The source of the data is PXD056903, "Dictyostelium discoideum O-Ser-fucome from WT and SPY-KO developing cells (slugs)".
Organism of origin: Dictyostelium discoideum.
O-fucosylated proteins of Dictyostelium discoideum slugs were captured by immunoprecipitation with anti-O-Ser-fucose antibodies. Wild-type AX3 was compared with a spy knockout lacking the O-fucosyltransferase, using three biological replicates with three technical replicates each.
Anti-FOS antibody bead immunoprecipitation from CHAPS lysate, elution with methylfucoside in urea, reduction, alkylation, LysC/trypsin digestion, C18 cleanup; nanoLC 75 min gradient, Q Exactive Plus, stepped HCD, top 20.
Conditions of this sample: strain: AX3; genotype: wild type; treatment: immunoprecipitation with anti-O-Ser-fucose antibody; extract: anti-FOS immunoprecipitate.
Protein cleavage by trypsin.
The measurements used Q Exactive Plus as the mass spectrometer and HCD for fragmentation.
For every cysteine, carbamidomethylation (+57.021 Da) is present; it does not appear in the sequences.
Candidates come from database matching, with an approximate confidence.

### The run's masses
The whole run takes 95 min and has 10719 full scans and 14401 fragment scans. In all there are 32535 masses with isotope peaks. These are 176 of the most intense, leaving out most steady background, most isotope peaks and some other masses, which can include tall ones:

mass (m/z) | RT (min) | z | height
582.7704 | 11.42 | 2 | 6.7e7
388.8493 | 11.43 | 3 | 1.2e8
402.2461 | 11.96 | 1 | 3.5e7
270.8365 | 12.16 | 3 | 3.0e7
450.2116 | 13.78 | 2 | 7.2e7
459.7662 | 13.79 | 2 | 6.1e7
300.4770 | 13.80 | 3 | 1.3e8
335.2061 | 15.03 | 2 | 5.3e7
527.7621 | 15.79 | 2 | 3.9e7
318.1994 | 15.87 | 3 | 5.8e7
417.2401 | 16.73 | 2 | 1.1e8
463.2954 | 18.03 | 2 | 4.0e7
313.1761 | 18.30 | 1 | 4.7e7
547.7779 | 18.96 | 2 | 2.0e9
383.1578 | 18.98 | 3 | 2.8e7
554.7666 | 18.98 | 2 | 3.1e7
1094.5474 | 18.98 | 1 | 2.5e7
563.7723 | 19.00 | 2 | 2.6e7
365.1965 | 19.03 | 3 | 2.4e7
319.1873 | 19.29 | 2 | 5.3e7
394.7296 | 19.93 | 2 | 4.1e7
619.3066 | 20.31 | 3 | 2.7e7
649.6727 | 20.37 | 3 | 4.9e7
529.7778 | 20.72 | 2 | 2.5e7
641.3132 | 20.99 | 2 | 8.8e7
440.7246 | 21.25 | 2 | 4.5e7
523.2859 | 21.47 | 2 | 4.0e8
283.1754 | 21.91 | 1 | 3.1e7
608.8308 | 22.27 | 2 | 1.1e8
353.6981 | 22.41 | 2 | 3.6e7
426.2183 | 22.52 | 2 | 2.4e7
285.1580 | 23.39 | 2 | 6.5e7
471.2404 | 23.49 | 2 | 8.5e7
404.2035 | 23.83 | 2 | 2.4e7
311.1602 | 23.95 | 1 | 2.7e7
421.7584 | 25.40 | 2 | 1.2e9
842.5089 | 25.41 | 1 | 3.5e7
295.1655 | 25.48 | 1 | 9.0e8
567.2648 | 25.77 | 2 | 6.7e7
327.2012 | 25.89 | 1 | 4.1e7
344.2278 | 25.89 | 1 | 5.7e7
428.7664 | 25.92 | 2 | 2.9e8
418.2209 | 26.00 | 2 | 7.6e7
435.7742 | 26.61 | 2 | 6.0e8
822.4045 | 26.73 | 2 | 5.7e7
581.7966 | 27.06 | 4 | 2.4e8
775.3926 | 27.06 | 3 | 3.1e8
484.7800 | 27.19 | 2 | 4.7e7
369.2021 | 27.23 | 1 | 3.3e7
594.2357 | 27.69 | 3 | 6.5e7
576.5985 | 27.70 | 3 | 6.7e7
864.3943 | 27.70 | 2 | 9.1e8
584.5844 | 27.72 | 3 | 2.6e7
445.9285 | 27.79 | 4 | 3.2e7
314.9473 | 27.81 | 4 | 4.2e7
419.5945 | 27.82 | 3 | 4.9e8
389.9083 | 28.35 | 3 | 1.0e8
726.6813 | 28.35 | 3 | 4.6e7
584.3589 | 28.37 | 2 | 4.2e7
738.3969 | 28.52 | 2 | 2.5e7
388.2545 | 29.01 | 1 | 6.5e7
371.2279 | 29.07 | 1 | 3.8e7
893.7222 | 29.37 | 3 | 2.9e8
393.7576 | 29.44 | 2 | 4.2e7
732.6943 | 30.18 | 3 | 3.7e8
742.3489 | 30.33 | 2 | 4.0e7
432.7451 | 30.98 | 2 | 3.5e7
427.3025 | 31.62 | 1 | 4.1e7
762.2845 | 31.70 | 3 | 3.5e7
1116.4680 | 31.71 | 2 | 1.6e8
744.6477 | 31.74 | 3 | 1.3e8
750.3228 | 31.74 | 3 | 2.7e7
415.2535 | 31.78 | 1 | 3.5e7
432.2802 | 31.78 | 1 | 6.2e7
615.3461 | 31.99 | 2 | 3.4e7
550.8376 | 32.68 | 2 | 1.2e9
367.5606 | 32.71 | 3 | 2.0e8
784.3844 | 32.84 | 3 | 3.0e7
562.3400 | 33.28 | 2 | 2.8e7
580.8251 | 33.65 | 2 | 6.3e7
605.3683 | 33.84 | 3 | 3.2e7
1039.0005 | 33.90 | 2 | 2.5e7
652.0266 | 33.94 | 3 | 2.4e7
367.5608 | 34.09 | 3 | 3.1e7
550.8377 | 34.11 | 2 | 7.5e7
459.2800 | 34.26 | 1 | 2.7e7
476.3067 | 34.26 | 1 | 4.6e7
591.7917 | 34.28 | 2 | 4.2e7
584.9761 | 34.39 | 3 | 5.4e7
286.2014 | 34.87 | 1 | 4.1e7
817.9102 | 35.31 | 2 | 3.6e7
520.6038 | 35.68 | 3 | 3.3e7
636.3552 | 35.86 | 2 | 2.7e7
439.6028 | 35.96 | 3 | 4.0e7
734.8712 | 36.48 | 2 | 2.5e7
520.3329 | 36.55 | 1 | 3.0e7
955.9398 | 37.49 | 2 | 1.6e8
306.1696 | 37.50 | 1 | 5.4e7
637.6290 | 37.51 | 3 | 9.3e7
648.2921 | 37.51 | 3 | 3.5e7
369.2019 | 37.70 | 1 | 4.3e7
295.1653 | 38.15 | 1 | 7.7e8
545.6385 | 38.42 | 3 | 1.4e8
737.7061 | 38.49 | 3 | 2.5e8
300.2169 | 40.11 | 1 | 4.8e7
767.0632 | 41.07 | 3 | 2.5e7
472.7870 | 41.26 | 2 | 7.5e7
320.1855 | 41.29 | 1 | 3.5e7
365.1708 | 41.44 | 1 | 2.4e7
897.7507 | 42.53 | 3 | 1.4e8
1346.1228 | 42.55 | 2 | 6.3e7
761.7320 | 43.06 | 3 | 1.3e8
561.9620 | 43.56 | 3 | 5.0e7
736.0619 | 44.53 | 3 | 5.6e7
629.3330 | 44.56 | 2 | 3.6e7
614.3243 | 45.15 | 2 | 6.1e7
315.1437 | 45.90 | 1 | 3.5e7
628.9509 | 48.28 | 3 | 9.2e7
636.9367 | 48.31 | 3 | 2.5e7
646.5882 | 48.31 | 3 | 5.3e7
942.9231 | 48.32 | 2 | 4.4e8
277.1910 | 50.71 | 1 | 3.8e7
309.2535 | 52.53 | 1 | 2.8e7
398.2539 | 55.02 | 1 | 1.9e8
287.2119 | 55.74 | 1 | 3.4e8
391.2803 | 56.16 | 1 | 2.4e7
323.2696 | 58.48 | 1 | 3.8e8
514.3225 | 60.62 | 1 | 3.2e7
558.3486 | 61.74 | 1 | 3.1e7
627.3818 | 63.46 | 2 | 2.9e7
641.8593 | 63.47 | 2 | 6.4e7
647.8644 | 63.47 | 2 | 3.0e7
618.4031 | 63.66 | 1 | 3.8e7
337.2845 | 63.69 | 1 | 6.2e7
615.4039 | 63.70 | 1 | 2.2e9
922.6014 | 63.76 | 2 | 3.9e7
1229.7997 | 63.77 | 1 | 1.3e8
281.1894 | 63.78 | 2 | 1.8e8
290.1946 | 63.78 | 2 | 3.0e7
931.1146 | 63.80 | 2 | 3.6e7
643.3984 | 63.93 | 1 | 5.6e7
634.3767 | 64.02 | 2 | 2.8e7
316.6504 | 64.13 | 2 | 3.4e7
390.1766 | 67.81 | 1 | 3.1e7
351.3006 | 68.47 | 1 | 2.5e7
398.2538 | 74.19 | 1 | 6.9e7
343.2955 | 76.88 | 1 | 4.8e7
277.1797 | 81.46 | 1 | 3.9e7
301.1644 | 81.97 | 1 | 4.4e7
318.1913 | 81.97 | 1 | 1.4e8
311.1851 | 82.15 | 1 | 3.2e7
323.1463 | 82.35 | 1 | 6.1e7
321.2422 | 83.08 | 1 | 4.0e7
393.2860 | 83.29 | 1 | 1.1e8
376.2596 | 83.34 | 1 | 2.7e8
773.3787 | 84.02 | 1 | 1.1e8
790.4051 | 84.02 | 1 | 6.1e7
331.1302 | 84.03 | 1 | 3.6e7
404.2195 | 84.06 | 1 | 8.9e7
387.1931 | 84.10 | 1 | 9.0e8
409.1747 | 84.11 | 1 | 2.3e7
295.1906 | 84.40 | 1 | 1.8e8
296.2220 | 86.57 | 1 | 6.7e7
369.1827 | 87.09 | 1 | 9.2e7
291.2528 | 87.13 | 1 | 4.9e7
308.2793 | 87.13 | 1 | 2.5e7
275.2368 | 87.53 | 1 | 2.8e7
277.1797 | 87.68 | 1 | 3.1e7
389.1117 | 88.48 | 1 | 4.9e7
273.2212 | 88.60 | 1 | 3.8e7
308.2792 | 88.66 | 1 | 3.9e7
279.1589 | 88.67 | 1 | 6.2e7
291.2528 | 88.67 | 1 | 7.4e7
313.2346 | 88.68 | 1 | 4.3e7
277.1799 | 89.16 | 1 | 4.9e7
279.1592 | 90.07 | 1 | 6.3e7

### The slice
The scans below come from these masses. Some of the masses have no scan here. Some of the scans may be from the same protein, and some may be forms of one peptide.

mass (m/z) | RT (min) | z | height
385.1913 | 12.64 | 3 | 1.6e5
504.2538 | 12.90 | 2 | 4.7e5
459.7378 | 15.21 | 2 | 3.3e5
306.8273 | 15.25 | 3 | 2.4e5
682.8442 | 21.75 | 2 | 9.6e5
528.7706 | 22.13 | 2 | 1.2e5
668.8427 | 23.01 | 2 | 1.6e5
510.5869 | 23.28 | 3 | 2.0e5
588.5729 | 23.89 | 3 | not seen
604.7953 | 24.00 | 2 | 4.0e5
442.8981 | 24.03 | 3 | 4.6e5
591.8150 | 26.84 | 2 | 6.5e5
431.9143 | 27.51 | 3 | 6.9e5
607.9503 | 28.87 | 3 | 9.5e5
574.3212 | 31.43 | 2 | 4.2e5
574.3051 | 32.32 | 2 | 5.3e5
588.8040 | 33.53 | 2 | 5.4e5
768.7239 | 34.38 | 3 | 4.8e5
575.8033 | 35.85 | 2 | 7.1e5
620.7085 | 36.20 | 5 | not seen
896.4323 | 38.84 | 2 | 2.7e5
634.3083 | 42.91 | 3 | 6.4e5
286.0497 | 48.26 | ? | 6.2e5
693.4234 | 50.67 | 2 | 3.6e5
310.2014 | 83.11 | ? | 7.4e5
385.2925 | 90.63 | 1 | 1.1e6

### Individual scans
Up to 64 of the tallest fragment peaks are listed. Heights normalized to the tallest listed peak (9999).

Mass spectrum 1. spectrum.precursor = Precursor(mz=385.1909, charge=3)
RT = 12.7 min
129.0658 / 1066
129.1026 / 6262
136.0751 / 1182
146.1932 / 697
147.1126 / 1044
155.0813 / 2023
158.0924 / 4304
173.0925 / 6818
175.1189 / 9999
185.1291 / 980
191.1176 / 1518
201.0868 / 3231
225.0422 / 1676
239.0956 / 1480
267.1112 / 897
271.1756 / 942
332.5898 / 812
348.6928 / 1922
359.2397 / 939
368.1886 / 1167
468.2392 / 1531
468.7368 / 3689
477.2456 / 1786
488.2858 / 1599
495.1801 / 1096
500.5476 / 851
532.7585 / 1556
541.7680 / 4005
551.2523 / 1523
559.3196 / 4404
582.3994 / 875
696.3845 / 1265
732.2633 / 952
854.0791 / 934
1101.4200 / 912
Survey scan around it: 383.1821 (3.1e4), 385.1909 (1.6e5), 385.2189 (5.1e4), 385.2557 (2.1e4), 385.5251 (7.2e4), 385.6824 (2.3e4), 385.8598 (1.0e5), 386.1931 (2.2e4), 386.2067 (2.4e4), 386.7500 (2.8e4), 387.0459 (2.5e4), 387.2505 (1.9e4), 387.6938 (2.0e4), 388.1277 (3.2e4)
Peptide: AEQEHAEALR
Match confidence: 99%
Source protein: Alpha-actinin A (abpA, P05095)
Interpreted peaks:
y1 175.1189
a2 173.0925
y5 559.3196
y1-NH3 158.0924
y9^2 541.7680
b2 201.0868
y6^2 348.6928
y8^2 477.2456
y4 488.2858
y9-H2O^2 532.7585
y8-H2O^2 468.2392
y6 696.3845
AL internal 185.1291
y2-NH3 271.1756
y3 359.2397
EH internal 267.1112

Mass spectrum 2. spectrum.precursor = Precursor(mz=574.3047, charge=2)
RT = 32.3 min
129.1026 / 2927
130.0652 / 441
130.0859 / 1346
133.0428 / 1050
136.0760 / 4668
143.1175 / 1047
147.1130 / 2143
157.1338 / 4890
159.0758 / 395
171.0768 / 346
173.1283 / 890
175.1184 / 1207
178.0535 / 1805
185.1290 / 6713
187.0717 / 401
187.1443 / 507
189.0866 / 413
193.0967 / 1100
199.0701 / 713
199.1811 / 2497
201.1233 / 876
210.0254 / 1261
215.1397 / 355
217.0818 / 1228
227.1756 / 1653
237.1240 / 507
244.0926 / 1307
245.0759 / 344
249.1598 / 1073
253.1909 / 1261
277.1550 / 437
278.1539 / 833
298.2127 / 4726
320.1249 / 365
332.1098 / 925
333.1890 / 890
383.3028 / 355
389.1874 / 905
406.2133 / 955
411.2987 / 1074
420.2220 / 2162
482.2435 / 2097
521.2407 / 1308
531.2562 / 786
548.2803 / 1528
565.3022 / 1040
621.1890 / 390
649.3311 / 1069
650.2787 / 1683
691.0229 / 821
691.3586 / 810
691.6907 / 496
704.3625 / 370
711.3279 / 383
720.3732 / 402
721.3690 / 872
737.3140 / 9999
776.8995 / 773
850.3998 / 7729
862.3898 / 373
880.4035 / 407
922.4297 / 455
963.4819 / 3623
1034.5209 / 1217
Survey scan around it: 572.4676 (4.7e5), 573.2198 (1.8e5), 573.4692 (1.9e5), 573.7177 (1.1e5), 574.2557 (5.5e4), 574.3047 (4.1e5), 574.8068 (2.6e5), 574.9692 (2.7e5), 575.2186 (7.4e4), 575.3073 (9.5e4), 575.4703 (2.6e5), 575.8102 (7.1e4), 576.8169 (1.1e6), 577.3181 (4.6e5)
Peptide: LAILSEDQMK
Match confidence: 99%
Source protein: Succinate dehydrogenase [ubiquinone] iron-sulfur subunit, mitochondrial (sdhB, Q55CC2)
Interpreted peaks:
y6 737.3140
y7 850.3998
b2 185.1290
a2 157.1338
b3 298.2127
y8 963.4819
y1-H2O 129.1026
IL-CO internal 199.1811
y1 147.1130
y8^2 482.2435
y5 650.2787
IL internal 227.1756
y1-NH3 130.0859
y4 521.2407
DQ internal 244.0926
SE internal 217.0818
y9 1034.5209
b4 411.2987
precursor-H2O^2 565.3022
y3 406.2133
SED internal 332.1098
y3-NH3 389.1874
LS-CO internal 173.1283
LS internal 201.1233
y2 278.1539
SE-H2O internal 199.0701
SE-CO internal 189.0866
a4 383.3028
ED internal 245.0759

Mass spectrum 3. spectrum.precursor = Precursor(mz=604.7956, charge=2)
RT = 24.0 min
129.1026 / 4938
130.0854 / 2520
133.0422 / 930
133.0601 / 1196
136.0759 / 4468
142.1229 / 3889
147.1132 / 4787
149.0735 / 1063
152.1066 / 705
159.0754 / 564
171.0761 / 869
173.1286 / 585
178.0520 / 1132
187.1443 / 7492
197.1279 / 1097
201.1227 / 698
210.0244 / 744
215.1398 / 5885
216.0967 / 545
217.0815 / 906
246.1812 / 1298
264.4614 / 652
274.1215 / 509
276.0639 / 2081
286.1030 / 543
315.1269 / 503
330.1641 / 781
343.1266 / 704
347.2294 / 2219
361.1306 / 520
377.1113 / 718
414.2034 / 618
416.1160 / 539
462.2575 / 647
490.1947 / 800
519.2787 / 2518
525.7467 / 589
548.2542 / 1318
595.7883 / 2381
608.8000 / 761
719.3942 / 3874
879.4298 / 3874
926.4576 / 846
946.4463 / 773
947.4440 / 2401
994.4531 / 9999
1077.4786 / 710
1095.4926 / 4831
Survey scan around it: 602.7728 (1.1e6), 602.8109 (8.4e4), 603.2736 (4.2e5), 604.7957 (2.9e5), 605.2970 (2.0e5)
Peptide: ITDCLSGDTVK
Match confidence: 99%
Source protein: Succinate dehydrogenase [ubiquinone] iron-sulfur subunit, mitochondrial (sdhB, Q55CC2)
Interpreted peaks:
y9 994.4531
a2 187.1443
b2 215.1398
y1-H2O 129.1026
y10 1095.4926
y1 147.1132
y7 719.3942
y8 879.4298
y1-NH3 130.0854
y5 519.2787
precursor-H2O^2 595.7883
y3 347.2294
DC internal 276.0639
y10^2 548.2542
y2 246.1812
b2-H2O 197.1279
immonium C(cam) 133.0422
TD internal 217.0815
b4 490.1947
b3 330.1641
TDC internal 377.1113
LS internal 201.1227
y4 462.2575
LS-CO internal 173.1286
CL internal 274.1215

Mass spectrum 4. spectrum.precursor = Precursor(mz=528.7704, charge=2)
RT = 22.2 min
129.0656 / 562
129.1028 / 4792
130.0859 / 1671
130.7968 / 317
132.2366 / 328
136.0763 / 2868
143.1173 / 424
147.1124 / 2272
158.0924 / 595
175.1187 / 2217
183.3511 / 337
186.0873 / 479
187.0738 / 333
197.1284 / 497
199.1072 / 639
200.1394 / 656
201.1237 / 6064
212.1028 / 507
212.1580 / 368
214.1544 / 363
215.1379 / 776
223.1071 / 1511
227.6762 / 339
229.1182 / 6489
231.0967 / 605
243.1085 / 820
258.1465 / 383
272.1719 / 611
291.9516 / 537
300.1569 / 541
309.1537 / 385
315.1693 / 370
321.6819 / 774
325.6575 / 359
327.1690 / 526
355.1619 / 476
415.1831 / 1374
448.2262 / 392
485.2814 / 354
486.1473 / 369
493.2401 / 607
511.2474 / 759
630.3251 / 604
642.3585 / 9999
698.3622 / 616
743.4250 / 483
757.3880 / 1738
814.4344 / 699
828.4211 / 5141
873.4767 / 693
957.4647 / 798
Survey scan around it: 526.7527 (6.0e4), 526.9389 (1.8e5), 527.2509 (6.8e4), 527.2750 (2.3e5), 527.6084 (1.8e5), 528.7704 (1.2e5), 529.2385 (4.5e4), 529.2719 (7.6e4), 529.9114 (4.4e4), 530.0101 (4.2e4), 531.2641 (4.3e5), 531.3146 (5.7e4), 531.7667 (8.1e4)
Peptide: VEADPEQLR
Match confidence: 99%
Source protein: Beta-ureidopropionase (pyd3, Q964D8)
Interpreted peaks:
y5 642.3585
b2 229.1182
a2 201.1237
y7 828.4211
y1 175.1187
y6 757.3880
b4 415.1831
y8 957.4647
y5^2 321.6819
y1-NH3 158.0924
b3 300.1569
PEQ internal 355.1619

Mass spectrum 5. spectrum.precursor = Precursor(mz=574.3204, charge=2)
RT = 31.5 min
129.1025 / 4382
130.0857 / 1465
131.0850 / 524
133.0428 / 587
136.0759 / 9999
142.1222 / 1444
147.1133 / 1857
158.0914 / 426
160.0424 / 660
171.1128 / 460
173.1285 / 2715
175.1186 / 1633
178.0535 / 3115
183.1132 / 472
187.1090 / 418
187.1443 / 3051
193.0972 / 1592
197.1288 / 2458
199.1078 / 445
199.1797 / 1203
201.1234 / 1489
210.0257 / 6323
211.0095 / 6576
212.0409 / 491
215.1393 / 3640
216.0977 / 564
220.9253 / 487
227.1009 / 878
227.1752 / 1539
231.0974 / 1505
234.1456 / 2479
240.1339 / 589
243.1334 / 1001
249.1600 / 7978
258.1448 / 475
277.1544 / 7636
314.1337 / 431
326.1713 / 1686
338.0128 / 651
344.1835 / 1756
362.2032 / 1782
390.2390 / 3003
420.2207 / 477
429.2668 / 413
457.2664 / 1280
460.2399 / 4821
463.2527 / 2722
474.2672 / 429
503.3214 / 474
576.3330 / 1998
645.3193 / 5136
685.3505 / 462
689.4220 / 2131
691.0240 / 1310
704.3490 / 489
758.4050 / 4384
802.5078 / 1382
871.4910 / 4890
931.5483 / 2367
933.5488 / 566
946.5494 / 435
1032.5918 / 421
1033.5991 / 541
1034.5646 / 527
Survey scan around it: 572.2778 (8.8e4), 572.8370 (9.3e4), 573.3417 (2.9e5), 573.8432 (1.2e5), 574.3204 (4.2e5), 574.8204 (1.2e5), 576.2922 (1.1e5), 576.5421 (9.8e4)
Peptide: IYILGQPESK
Match confidence: 99%
Source protein: Uncharacterized protein (DDB_G0289621, Q54H87)
Interpreted peaks:
immonium Y 136.0759
a2 249.1600
b2 277.1544
y6 645.3193
y8 871.4910
y4 460.2399
y7 758.4050
y1-H2O 129.1025
b3 390.2390
y2 234.1456
y1 147.1133
IL internal 227.1752
y1-NH3 130.0857
IL-CO internal 199.1797
PE internal 227.1009
y9 1034.5646
b4 503.3214
LG internal 171.1128
PE-CO internal 199.1078
PES internal 314.1337

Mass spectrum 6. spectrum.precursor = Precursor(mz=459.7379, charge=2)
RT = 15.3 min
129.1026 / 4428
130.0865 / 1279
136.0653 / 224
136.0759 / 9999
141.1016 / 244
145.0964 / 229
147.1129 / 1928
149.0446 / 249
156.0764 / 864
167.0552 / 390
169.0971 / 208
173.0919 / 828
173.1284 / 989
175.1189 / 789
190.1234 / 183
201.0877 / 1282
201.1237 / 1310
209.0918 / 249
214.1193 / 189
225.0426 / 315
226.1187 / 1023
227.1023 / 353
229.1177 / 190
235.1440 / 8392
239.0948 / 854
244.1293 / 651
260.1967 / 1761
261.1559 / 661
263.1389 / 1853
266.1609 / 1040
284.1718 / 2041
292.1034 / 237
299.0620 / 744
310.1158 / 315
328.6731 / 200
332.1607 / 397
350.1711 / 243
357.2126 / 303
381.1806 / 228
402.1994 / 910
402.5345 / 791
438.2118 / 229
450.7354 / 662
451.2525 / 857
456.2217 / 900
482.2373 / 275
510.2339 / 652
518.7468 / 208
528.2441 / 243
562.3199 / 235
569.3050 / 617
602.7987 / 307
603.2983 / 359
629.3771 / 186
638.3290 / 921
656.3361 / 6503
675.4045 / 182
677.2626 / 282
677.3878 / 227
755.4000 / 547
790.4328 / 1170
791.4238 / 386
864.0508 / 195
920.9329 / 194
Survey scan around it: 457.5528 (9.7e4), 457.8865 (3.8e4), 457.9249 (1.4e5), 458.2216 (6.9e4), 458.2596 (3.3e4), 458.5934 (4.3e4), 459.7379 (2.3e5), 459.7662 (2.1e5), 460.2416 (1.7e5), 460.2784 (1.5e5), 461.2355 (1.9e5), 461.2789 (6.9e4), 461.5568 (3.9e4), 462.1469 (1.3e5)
Peptide: YVSIGDHK
Match confidence: 99%
Source protein: Hisactophilin-2 (hatB, P42526)
Interpreted peaks:
immonium Y 136.0759
a2 235.1440
y6 656.3361
y1-H2O 129.1026
y2 284.1718
y1 147.1129
b2 263.1389
SI internal 201.1237
y1-NH3 130.0865
y2-H2O 266.1609
SI-CO internal 173.1284
y6-H2O 638.3290
y4 456.2217
precursor-H2O^2 450.7354
y5 569.3050
y7 755.4000
b3-H2O 332.1607
GDH internal 310.1158
b3 350.1711
y4-H2O 438.2118
y6^2 328.6731
Further peaks fit a co-eluting peptide: KDITSINK, 2+, precursor 459.77. Ions: b2 244.1293, y2 261.1559, b3 357.2126, y5 562.3199, y6 675.4045, y7 790.4328

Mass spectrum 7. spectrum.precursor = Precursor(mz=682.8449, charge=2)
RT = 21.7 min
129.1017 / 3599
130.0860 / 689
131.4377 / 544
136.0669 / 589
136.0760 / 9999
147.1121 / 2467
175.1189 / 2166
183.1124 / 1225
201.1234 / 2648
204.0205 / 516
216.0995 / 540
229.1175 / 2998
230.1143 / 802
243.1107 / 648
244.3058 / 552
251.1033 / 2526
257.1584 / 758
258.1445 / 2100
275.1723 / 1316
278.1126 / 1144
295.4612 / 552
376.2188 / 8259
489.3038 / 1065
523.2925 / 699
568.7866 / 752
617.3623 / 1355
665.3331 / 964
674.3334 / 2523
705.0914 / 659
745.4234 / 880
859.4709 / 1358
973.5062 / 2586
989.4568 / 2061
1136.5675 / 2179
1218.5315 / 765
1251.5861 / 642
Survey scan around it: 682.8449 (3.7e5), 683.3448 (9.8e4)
Peptide: IDYNNQQITQK
Match confidence: 99%
Source protein: Uncharacterized protein (DDB_G0288013, Q54JJ4)
Interpreted peaks:
immonium Y 136.0760
y3 376.2188
y1-H2O 129.1017
b2 229.1175
a2 201.1234
y8 973.5062
precursor-NH3^2 674.3334
y1 147.1121
y9 1136.5675
y2-NH3 258.1445
b8 989.4568
y7 859.4709
y5 617.3623
y2 275.1723
YN internal 278.1126
y4 489.3038
y6 745.4234
TQ internal 230.1143
y2-H2O 257.1584
y9^2 568.7866
y1-NH3 130.0860
NQ internal 243.1107
y10 1251.5861

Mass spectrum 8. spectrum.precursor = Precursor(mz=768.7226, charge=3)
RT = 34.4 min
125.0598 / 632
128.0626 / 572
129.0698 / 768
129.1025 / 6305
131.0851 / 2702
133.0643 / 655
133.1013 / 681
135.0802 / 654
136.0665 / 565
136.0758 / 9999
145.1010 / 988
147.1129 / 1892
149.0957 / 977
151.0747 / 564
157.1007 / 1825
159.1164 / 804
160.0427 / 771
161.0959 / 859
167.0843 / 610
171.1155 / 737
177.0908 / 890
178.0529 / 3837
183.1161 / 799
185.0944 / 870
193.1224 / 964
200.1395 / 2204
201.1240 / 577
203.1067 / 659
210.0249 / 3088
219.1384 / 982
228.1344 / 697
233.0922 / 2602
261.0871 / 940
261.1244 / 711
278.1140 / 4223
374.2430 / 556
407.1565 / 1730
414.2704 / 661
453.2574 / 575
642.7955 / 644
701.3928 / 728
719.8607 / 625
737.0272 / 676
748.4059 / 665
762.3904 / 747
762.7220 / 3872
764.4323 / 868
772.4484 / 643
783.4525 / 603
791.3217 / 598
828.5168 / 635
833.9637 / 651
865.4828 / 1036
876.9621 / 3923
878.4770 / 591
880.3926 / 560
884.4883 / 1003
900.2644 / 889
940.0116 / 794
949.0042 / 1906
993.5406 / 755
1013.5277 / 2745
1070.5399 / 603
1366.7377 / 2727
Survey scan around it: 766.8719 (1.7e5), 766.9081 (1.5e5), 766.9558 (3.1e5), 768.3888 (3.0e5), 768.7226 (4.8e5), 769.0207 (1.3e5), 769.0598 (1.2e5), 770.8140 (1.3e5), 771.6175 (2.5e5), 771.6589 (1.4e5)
Peptide: YNEETTAKPYIQTYNINLK at M+1
Match confidence: 99%
Source protein: Succinate dehydrogenase [ubiquinone] iron-sulfur subunit, mitochondrial (sdhB, Q55CC2)
Interpreted peaks:
immonium Y 136.0758
y1-H2O 129.1025
b2 278.1140
precursor-NH3^3 762.7220
y17^2 1013.5277
y11 1366.7377
AK internal 200.1395
y16^2 949.0042
y1 147.1129
b3 407.1565
y7 865.4828
y15^2 884.4883
b2-NH3 261.0871
y6 764.4323
y16-H2O^2 940.0116
y8 993.5406
precursor-H2O^3 762.3904
PY internal 261.1244
NI internal 228.1344
y14^2 833.9637
y18^2 1070.5399
b7-H2O 791.3217
y3 374.2430

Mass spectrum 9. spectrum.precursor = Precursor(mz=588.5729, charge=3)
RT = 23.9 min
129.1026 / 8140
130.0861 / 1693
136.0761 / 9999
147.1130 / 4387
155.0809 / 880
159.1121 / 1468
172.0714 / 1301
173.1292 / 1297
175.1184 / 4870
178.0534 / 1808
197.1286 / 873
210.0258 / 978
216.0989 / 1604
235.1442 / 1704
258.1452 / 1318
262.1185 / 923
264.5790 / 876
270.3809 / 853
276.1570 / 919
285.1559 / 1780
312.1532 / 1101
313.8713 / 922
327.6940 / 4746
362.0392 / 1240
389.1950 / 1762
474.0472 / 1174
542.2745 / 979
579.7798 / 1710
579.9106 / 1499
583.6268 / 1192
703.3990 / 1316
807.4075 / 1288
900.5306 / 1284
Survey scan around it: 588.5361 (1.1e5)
Peptide: unknown

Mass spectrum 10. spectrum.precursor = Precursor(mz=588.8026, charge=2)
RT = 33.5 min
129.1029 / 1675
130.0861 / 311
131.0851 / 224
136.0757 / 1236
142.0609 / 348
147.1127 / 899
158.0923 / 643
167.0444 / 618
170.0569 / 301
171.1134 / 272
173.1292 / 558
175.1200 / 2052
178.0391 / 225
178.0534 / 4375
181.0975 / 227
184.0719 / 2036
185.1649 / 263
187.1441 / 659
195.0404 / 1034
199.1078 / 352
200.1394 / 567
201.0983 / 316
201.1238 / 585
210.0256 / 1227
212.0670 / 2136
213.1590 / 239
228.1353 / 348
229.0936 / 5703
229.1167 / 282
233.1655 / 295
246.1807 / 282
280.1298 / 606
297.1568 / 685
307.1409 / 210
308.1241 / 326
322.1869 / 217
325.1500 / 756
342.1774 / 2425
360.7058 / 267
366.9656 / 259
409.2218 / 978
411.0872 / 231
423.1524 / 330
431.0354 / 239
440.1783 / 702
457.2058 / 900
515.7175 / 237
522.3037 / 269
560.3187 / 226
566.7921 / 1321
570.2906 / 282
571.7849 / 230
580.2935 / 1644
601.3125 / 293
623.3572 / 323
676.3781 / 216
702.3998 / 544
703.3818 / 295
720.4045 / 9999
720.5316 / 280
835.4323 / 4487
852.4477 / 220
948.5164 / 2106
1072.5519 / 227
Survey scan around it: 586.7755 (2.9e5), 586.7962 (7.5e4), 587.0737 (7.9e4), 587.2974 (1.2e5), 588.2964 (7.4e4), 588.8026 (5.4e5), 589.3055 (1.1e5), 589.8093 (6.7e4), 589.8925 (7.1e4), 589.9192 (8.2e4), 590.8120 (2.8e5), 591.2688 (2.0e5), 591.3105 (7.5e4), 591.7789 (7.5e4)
Peptide: NNIDPTLSFR
Match confidence: 99%
Source protein: Succinate dehydrogenase [ubiquinone] iron-sulfur subunit, mitochondrial (sdhB, Q55CC2)
Interpreted peaks:
y6 720.4045
b2 229.0936
y7 835.4323
b3 342.1774
b2-NH3 212.0670
y8 948.5164
y1 175.1200
precursor-NH3^2 580.2935
y3 409.2218
b4 457.2058
b3-NH3 325.1500
b4-NH3 440.1783
y1-NH3 158.0923
LS internal 201.1238
NI-CO internal 200.1394
LS-CO internal 173.1292
y6-H2O 702.3998
PT internal 199.1078
NI internal 228.1353
y5 623.3572
a2 201.0983
y6-NH3 703.3818
ID internal 229.1167
PT-CO internal 171.1134
y4 522.3037
y6^2 360.7058
PT-H2O internal 181.0975
y2 322.1869

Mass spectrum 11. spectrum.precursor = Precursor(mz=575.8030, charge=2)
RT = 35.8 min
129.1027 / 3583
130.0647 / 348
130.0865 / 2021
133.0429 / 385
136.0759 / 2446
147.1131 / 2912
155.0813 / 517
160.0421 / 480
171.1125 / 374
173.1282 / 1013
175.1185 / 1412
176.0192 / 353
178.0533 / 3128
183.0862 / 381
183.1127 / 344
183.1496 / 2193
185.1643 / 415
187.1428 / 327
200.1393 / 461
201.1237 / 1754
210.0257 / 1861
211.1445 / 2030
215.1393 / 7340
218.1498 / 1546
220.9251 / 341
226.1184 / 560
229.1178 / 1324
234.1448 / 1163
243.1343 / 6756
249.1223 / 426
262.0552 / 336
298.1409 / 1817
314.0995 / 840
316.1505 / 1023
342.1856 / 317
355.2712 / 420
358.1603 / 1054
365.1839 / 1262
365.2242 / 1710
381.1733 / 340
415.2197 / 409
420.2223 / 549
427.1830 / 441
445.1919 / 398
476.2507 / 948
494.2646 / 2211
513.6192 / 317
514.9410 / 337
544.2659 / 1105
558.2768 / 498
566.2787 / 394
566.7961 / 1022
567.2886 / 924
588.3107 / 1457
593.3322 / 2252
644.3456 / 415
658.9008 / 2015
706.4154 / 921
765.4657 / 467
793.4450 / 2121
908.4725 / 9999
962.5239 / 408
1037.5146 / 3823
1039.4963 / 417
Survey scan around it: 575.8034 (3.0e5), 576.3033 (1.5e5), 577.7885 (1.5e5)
Peptide: IEDSLVEFAK
Match confidence: 99%
Source protein: Alpha-actinin A (abpA, P05095)
Interpreted peaks:
y8 908.4725
a2 215.1393
b2 243.1343
y9 1037.5146
y1-H2O 129.1027
y1 147.1131
y5 593.3322
y4 494.2646
y7 793.4450
y1-NH3 130.0865
DSL-H2O internal 298.1409
y2-NH3 201.1237
y2 218.1498
VE internal 229.1178
b3 358.1603
DSL internal 316.1505
precursor-H2O^2 566.7961
y4-H2O 476.2507
precursor-NH3^2 567.2886
y6 706.4154
b5 558.2768
y2-H2O 200.1393
b4-H2O 427.1830
DSLV internal 415.2197
b4 445.1919

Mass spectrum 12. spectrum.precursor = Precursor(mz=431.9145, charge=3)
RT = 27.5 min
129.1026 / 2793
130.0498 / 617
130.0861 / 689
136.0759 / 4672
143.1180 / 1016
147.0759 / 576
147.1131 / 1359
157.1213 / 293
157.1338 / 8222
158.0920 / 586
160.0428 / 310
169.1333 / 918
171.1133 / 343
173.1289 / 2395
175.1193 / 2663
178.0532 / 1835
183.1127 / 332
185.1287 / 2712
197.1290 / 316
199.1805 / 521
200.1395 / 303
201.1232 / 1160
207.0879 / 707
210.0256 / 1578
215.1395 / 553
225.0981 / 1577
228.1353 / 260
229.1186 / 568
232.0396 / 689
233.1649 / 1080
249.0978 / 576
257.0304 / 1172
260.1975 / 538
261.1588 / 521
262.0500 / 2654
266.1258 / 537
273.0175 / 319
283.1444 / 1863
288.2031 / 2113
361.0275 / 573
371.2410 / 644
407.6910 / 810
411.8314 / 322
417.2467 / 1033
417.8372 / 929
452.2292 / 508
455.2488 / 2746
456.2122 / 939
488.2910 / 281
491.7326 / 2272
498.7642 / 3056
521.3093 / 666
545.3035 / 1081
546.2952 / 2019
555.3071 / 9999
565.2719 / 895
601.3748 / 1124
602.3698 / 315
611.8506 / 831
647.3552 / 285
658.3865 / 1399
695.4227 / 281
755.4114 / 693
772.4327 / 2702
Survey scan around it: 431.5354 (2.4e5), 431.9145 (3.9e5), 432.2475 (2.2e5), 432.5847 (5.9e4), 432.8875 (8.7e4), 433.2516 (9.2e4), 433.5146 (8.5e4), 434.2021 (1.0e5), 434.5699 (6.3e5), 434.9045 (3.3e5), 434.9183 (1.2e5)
Peptide: ALLSHNLQEIR
Match confidence: 99%
Source protein: Ribosomal protein/NADH dehydrogenase domain-containing protein (DDB_G0272476, Q1ZXN5)
Interpreted peaks:
y9^2 555.3071
a2 157.1338
y8^2 498.7642
y7^2 455.2488
b2 185.1287
y6 772.4327
y1 175.1193
LS-CO internal 173.1289
y2 288.2031
SH internal 225.0981
y5 658.3865
LS internal 201.1232
y4 545.3035
y3 417.2467
y10^2 611.8506
SH-H2O internal 207.0879
y6-NH3 755.4114
y1-NH3 158.0920
LSHN internal 452.2292
LS-H2O internal 183.1127
NL-CO internal 200.1395
NL internal 228.1353

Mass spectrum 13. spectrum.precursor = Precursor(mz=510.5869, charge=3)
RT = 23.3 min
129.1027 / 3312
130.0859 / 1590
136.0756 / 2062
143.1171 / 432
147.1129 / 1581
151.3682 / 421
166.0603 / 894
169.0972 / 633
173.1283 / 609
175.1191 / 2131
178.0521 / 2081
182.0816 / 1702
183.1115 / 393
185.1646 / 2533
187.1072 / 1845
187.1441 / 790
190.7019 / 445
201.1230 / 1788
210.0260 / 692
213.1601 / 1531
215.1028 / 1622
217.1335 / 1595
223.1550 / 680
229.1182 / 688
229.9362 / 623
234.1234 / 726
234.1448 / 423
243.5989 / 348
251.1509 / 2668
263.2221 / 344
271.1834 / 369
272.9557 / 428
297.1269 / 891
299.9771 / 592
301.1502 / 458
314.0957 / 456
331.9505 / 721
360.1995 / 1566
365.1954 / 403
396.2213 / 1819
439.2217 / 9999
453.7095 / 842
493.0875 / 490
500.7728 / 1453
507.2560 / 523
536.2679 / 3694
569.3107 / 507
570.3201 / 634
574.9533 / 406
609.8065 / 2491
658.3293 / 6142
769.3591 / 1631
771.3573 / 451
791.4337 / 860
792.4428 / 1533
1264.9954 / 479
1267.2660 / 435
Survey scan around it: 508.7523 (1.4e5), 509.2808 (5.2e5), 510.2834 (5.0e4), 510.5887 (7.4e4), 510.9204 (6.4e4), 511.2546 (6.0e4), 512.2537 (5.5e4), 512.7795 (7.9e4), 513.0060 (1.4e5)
Peptide: VDPFGNARPTDGQR
Match confidence: 90%
Source protein: Erk2-dependent phosphoprotein (eppA, Q54RC0)
Interpreted peaks:
y12^3 439.2217
y12^2 658.3293
y10^2 536.2679
y11^2 609.8065
y1 175.1191
a2 187.1072
b2 215.1028
y3 360.1995

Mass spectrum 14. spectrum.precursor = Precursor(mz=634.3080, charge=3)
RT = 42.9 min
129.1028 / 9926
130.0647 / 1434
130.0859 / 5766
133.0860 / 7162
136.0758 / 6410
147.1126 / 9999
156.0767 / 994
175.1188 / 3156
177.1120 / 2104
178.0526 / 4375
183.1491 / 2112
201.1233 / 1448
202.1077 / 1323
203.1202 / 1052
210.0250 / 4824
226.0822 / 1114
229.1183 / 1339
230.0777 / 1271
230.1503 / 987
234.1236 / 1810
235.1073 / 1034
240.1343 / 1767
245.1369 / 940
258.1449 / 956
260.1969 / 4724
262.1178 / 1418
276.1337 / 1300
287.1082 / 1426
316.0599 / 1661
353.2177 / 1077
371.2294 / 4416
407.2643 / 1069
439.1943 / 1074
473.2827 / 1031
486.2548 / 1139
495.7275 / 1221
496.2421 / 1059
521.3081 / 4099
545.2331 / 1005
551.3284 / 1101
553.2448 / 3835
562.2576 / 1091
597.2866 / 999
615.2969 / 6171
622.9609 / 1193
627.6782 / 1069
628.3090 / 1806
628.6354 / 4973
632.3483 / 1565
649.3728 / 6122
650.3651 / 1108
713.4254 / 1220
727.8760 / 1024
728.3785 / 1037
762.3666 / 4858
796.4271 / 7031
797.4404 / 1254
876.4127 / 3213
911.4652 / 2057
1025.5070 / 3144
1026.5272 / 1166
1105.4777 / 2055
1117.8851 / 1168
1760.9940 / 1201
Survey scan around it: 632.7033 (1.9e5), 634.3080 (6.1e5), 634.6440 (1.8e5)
Peptide: KEIDEFNNDFQNFLK
Match confidence: 99%
Source protein: Uncharacterized protein (DDB_G0288013, Q54JJ4)
Interpreted peaks:
y1 147.1126
y1-H2O 129.1028
y6 796.4271
b5 615.2969
y5 649.3728
y1-NH3 130.0859
precursor-NH3^3 628.6354
b6 762.3666
y2 260.1969
b3 371.2294
y4 521.3081
b9^2 553.2448
b7 876.4127
y8 1025.5070
b3-H2O^2 177.1120
y7 911.4652
b9 1105.4777
FN-CO internal 234.1236
precursor-H2O^3 628.3090
b2-H2O 240.1343
y5-NH3 632.3483
ID-CO internal 201.1233
FN internal 262.1178
ID internal 229.1183
FQ internal 276.1337
ND internal 230.0777
b8^2 495.7275
b4 486.2548
b3-H2O 353.2177
y3 407.2643
b5-H2O 597.2866
a2 230.1503
b2 258.1449

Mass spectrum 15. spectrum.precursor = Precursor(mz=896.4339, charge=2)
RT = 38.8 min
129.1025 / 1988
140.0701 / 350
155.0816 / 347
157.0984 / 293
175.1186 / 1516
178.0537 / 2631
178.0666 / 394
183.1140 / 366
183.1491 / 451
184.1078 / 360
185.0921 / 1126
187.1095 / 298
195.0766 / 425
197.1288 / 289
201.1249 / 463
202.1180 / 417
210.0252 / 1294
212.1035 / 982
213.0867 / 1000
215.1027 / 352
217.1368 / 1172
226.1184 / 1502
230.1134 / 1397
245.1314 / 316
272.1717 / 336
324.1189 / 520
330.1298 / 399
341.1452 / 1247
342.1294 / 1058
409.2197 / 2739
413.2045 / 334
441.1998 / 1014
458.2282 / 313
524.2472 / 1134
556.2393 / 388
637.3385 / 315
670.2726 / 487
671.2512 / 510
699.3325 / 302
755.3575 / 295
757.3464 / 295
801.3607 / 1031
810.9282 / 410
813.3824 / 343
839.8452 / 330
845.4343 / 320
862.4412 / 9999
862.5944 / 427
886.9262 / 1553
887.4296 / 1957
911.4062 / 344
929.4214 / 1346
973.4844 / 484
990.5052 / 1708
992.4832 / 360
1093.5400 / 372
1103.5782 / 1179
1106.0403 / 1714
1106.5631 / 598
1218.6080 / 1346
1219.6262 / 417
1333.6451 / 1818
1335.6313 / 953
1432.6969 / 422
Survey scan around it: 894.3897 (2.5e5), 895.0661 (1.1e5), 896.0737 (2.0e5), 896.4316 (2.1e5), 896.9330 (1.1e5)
Peptide: QTEVDDLQPQLDSFR at M+1
Match confidence: 99%
Source protein: Uncharacterized protein (DDB_G0288013, Q54JJ4)
Interpreted peaks:
y7 862.4412
y3 409.2197
precursor-NH3^2 887.4296
y11 1333.6451
y8 990.5052
precursor-H2O^2 886.9262
y1 175.1186
QP internal 226.1184
b2 230.1134
y10 1218.6080
b8 929.4214
b3-H2O 341.1452
y9 1103.5782
y4 524.2472
b3-NH3 342.1294
b7 801.3607
b4-NH3 441.1998
b2-NH3 213.0867
b2-H2O 212.1035
b6-NH3 671.2512
b6-H2O 670.2726
y8-NH3 973.4844
y12 1432.6969
a2 202.1180
VDD internal 330.1298
VD internal 215.1027
b8-H2O 911.4062
y5 637.3385
b4 458.2282
VD-CO internal 187.1095

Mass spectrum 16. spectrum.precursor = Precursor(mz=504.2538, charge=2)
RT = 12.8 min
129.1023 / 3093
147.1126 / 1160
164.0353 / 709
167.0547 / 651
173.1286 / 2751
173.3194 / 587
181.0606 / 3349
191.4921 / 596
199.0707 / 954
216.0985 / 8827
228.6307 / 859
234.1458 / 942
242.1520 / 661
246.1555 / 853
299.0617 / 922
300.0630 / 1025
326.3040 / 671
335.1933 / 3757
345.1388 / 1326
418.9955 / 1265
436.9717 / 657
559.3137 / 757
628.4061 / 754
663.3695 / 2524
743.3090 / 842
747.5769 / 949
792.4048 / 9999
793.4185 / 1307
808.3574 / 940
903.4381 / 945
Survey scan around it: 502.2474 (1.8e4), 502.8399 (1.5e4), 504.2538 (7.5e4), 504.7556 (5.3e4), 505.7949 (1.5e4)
Peptide: SQESQLTSK
Match confidence: 99%
Source protein: Uncharacterized protein (DDB_G0288013, Q54JJ4)
Interpreted peaks:
y7 792.4048
b2 216.0985
y3 335.1933
y1-H2O 129.1023
y6 663.3695
b3 345.1388
y1 147.1126
b2-NH3 199.0707
y8-NH3 903.4381
y2 234.1458
y5-NH3 559.3137
QL internal 242.1520

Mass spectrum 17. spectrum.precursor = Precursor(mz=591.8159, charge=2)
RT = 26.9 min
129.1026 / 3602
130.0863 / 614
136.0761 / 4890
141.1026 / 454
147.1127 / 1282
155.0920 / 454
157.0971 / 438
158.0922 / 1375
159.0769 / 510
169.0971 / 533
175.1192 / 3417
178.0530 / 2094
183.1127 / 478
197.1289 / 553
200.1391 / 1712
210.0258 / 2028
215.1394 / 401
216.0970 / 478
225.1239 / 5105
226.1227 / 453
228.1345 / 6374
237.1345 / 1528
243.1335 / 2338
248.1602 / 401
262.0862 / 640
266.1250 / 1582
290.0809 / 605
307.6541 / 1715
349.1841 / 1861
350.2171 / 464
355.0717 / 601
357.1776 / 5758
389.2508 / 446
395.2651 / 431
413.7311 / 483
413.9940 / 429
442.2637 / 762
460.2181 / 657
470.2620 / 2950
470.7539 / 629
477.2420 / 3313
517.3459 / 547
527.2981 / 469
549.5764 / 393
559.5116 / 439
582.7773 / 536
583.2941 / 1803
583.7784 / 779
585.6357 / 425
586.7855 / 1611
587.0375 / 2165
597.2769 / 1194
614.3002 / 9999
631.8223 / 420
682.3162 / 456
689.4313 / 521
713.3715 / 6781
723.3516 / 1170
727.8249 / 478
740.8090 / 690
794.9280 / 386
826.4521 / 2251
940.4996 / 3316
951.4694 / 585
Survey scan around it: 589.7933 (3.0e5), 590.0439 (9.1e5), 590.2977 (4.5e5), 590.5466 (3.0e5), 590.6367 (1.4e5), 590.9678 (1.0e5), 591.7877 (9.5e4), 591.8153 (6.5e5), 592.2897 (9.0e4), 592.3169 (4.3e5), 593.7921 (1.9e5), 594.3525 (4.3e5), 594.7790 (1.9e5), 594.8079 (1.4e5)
Peptide: (+42.01)-SINLVHQSSR
Match confidence: 99%
Source protein: Methyltransferase type 11 domain-containing protein (DDB_G0267734, Q55GC0)
Interpreted peaks:
y5 614.3002
y6 713.3715
IN internal 228.1345
b3 357.1776
b2-H2O 225.1239
y1 175.1192
y8 940.4996
y4 477.2420
b4 470.2620
b2 243.1335
y7 826.4521
y3 349.1841
y5^2 307.6541
IN-CO internal 200.1391
HQ internal 266.1250
VH internal 237.1345
y1-NH3 158.0922
y5-NH3 597.2769
a4 442.2637
y4-NH3 460.2181
y8^2 470.7539
y7^2 413.7311
QS internal 216.0970
y9^2 527.2981
LVH internal 350.2171
a2 215.1394

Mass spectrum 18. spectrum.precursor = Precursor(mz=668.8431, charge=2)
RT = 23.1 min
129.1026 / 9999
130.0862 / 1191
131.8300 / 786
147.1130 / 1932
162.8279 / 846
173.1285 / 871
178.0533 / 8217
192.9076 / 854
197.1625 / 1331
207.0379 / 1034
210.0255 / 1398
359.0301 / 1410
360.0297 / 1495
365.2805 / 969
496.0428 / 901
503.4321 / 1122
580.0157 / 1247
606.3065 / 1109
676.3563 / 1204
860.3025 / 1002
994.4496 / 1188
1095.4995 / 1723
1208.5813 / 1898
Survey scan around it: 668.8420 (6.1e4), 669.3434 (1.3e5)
Compared with scan 3, this peptide measures about 128.10 Da heavier. The peaks in common include that scan's y1, y9 and y10.
Peptide: KITDCLSGDTVK
Match confidence: 90%
Source protein: Succinate dehydrogenase [ubiquinone] iron-sulfur subunit, mitochondrial (sdhB, Q55CC2)
Interpreted peaks:
y1-H2O 129.1026
y1 147.1130
y11 1208.5813
y10 1095.4995
y1-NH3 130.0862
y9 994.4496
y6 606.3065

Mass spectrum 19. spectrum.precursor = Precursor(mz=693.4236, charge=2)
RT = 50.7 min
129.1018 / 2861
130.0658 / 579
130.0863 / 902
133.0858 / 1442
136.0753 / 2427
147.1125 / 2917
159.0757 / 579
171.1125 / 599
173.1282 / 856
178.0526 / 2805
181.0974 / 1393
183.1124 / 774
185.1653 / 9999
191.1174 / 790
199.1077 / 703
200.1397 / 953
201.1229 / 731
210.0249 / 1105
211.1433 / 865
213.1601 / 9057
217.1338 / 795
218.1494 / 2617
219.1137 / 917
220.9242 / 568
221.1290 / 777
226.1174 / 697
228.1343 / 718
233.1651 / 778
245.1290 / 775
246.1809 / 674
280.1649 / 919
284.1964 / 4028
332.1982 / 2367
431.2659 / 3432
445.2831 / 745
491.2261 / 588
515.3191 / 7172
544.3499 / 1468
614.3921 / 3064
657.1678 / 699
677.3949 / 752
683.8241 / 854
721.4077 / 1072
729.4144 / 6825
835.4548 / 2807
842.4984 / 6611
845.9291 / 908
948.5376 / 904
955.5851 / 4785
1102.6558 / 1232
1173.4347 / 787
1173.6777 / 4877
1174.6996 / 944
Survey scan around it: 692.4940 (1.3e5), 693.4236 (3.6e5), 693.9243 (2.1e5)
Peptide: VIAFLLDVPTVAK
Match confidence: 99%
Source protein: SAM-dependent methyltransferase Erg6/SMT-type domain-containing protein (DDB_G0275359, Q553T0)
Interpreted peaks:
a2 185.1653
b2 213.1601
y5 515.3191
y7 729.4144
y8 842.4984
y11 1173.6777
y9 955.5851
b3 284.1964
b4 431.2659
y6 614.3921
y1 147.1125
y1-H2O 129.1018
y2 218.1494
IAF internal 332.1982
b5 544.3499
PT-H2O internal 181.0974
y10 1102.6558
y2-H2O 200.1397
AF internal 219.1137
y1-NH3 130.0863
AF-CO internal 191.1174
IAFL internal 445.2831
y2-NH3 201.1229
PT internal 199.1077
VA internal 171.1125

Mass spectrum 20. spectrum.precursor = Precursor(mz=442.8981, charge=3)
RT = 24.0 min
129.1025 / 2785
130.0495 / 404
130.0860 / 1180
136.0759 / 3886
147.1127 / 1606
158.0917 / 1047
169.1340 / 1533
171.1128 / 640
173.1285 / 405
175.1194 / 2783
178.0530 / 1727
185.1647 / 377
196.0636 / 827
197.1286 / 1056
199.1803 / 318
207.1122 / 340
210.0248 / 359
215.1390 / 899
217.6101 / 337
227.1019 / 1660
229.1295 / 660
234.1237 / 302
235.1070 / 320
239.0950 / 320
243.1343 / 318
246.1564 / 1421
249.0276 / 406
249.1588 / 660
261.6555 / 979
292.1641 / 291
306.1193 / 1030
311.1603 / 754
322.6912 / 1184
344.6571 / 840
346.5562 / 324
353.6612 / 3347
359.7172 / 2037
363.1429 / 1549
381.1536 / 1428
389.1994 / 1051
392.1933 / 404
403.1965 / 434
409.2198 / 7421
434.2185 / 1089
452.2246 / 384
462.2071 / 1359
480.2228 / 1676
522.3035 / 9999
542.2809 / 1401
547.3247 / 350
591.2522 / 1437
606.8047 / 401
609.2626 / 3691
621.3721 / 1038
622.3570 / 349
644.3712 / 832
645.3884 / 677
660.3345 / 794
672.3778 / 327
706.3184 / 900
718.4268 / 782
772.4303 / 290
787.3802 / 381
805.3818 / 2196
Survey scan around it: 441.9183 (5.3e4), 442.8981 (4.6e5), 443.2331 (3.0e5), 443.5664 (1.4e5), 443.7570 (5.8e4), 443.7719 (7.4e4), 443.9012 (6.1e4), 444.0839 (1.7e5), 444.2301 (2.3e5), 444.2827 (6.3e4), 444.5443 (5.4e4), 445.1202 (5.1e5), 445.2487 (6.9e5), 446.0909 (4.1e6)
Peptide: EGHGVEPVIYAR
Match confidence: 99%
Source protein: Ribosomal protein/NADH dehydrogenase domain-containing protein (DDB_G0272476, Q1ZXN5)
Interpreted peaks:
y4 522.3035
y3 409.2198
immonium Y 136.0759
b6 609.2626
b7^2 353.6612
y1 175.1194
b8 805.3818
y6^2 359.7172
b5 480.2228
EP internal 227.1019
b4-H2O 363.1429
PV-CO internal 169.1340
b6-H2O 591.2522
b4 381.1536
y2 246.1564
b5-H2O 462.2071
PV internal 197.1286
y1-NH3 158.0917
y5 621.3721
b3-H2O 306.1193
y4^2 261.6555
b7 706.3184
b7-H2O^2 344.6571
y6 718.4268
y2-NH3 229.1295
b8^2 403.1965
y3-NH3 392.1933
a5 452.2246
b8-H2O 787.3802
YA-CO internal 207.1122
YA internal 235.1070

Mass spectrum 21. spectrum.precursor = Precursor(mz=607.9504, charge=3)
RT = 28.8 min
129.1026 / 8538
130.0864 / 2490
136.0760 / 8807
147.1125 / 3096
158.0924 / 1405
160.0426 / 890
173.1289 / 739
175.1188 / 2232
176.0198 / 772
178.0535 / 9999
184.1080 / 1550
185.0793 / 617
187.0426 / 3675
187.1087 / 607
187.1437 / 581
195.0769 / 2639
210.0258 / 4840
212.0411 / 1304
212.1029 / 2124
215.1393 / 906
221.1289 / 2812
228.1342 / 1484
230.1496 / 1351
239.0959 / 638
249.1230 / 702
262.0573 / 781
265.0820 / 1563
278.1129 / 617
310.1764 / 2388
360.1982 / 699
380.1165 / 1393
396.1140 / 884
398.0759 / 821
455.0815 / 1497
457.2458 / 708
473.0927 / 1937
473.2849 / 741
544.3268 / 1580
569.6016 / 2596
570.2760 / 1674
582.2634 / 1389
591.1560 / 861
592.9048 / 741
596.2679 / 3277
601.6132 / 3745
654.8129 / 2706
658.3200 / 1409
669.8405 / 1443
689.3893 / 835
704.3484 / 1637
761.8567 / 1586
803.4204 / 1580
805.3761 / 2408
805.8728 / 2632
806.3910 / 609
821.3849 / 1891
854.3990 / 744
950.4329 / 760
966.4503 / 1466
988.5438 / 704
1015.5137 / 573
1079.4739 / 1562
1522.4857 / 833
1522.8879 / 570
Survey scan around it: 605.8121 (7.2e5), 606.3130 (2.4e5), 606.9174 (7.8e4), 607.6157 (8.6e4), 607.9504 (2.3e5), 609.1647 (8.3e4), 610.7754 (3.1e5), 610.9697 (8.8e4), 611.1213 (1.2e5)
Peptide: no confident match

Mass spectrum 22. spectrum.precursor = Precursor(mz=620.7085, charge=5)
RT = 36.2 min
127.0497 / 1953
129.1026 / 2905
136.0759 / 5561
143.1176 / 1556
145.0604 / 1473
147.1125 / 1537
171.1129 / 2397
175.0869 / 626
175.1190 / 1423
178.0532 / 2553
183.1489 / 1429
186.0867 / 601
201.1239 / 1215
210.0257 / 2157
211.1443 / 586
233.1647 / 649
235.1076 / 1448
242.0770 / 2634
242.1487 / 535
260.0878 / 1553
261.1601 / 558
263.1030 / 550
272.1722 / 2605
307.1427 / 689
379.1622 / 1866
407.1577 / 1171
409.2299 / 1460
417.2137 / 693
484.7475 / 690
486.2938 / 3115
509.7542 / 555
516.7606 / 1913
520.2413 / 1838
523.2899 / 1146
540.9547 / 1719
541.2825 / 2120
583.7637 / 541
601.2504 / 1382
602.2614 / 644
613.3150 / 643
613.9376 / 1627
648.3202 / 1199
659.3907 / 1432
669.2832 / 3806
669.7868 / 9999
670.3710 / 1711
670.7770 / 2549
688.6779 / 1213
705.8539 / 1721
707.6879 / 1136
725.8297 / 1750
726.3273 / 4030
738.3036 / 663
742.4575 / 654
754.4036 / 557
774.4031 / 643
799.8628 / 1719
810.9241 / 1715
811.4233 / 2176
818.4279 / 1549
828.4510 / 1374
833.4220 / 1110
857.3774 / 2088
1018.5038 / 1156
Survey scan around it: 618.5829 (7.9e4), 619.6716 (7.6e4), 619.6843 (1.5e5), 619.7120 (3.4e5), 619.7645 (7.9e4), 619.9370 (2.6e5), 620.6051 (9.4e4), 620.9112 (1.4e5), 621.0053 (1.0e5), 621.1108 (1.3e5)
Peptide: no peptide assigned

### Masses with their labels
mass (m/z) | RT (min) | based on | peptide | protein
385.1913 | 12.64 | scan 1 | AEQEHAEALR | abpA
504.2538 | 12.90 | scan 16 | SQESQLTSK | Uncharacterized protein (Q54JJ4)
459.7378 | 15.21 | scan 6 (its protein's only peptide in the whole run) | YVSIGDHK | hatB (rests on one peptide)
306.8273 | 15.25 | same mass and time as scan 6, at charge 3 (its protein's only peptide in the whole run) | YVSIGDHK | hatB (rests on one peptide)
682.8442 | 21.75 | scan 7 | IDYNNQQITQK | Uncharacterized protein (Q54JJ4)
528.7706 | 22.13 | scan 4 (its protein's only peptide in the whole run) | VEADPEQLR | pyd3 (rests on one peptide)
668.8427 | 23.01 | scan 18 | KITDCLSGDTVK | sdhB
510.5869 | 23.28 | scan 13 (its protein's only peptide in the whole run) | VDPFGNARPTDGQR | eppA (rests on one peptide)
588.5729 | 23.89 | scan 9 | no label | -
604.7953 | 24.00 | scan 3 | ITDCLSGDTVK | sdhB
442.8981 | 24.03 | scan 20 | EGHGVEPVIYAR | Ribosomal protein/NADH dehydrogenase domain-containing protein (Q1ZXN5)
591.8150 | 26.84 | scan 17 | (+42.01)-SINLVHQSSR | Methyltransferase type 11 domain-containing protein (Q55GC0)
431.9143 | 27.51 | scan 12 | ALLSHNLQEIR | Ribosomal protein/NADH dehydrogenase domain-containing protein (Q1ZXN5)
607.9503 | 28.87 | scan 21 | no label | -
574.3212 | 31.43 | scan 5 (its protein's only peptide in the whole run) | IYILGQPESK | Uncharacterized protein (Q54H87) (rests on one peptide)
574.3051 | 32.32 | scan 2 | LAILSEDQMK | sdhB
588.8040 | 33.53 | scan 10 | NNIDPTLSFR | sdhB
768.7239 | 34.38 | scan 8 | YNEETTAKPYIQTYNINLK at M+1 | sdhB
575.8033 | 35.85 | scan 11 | IEDSLVEFAK | abpA
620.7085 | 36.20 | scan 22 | no label | -
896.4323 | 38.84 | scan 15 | QTEVDDLQPQLDSFR at M+1 | Uncharacterized protein (Q54JJ4)
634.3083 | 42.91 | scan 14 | KEIDEFNNDFQNFLK | Uncharacterized protein (Q54JJ4)
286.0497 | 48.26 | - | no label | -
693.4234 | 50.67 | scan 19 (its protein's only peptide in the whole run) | VIAFLLDVPTVAK | SAM-dependent methyltransferase Erg6/SMT-type domain-containing protein (Q553T0) (rests on one peptide)
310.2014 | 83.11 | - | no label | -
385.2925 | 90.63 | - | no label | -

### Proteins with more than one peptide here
- Scans 1 and 11: 2 peptides of Alpha-actinin A (abpA, P05095). These scans cover residues 366-375 and 500-509 of its 861 residues.
- Scans 2, 3, 8, 10 and 18: 5 peptides of Succinate dehydrogenase [ubiquinone] iron-sulfur subunit, mitochondrial (sdhB, Q55CC2). These scans cover residues 56-74, 89-98, 124-135 and 244-253 of its 287 residues.
- Scans 7, 14, 15 and 16: 4 peptides of Uncharacterized protein (DDB_G0288013, Q54JJ4). These scans cover residues 140-174 and 235-249 of its 251 residues.
- Scans 12 and 20: 2 peptides of Ribosomal protein/NADH dehydrogenase domain-containing protein (DDB_G0272476, Q1ZXN5). These scans cover residues 5-15 and 52-63 of its 124 residues.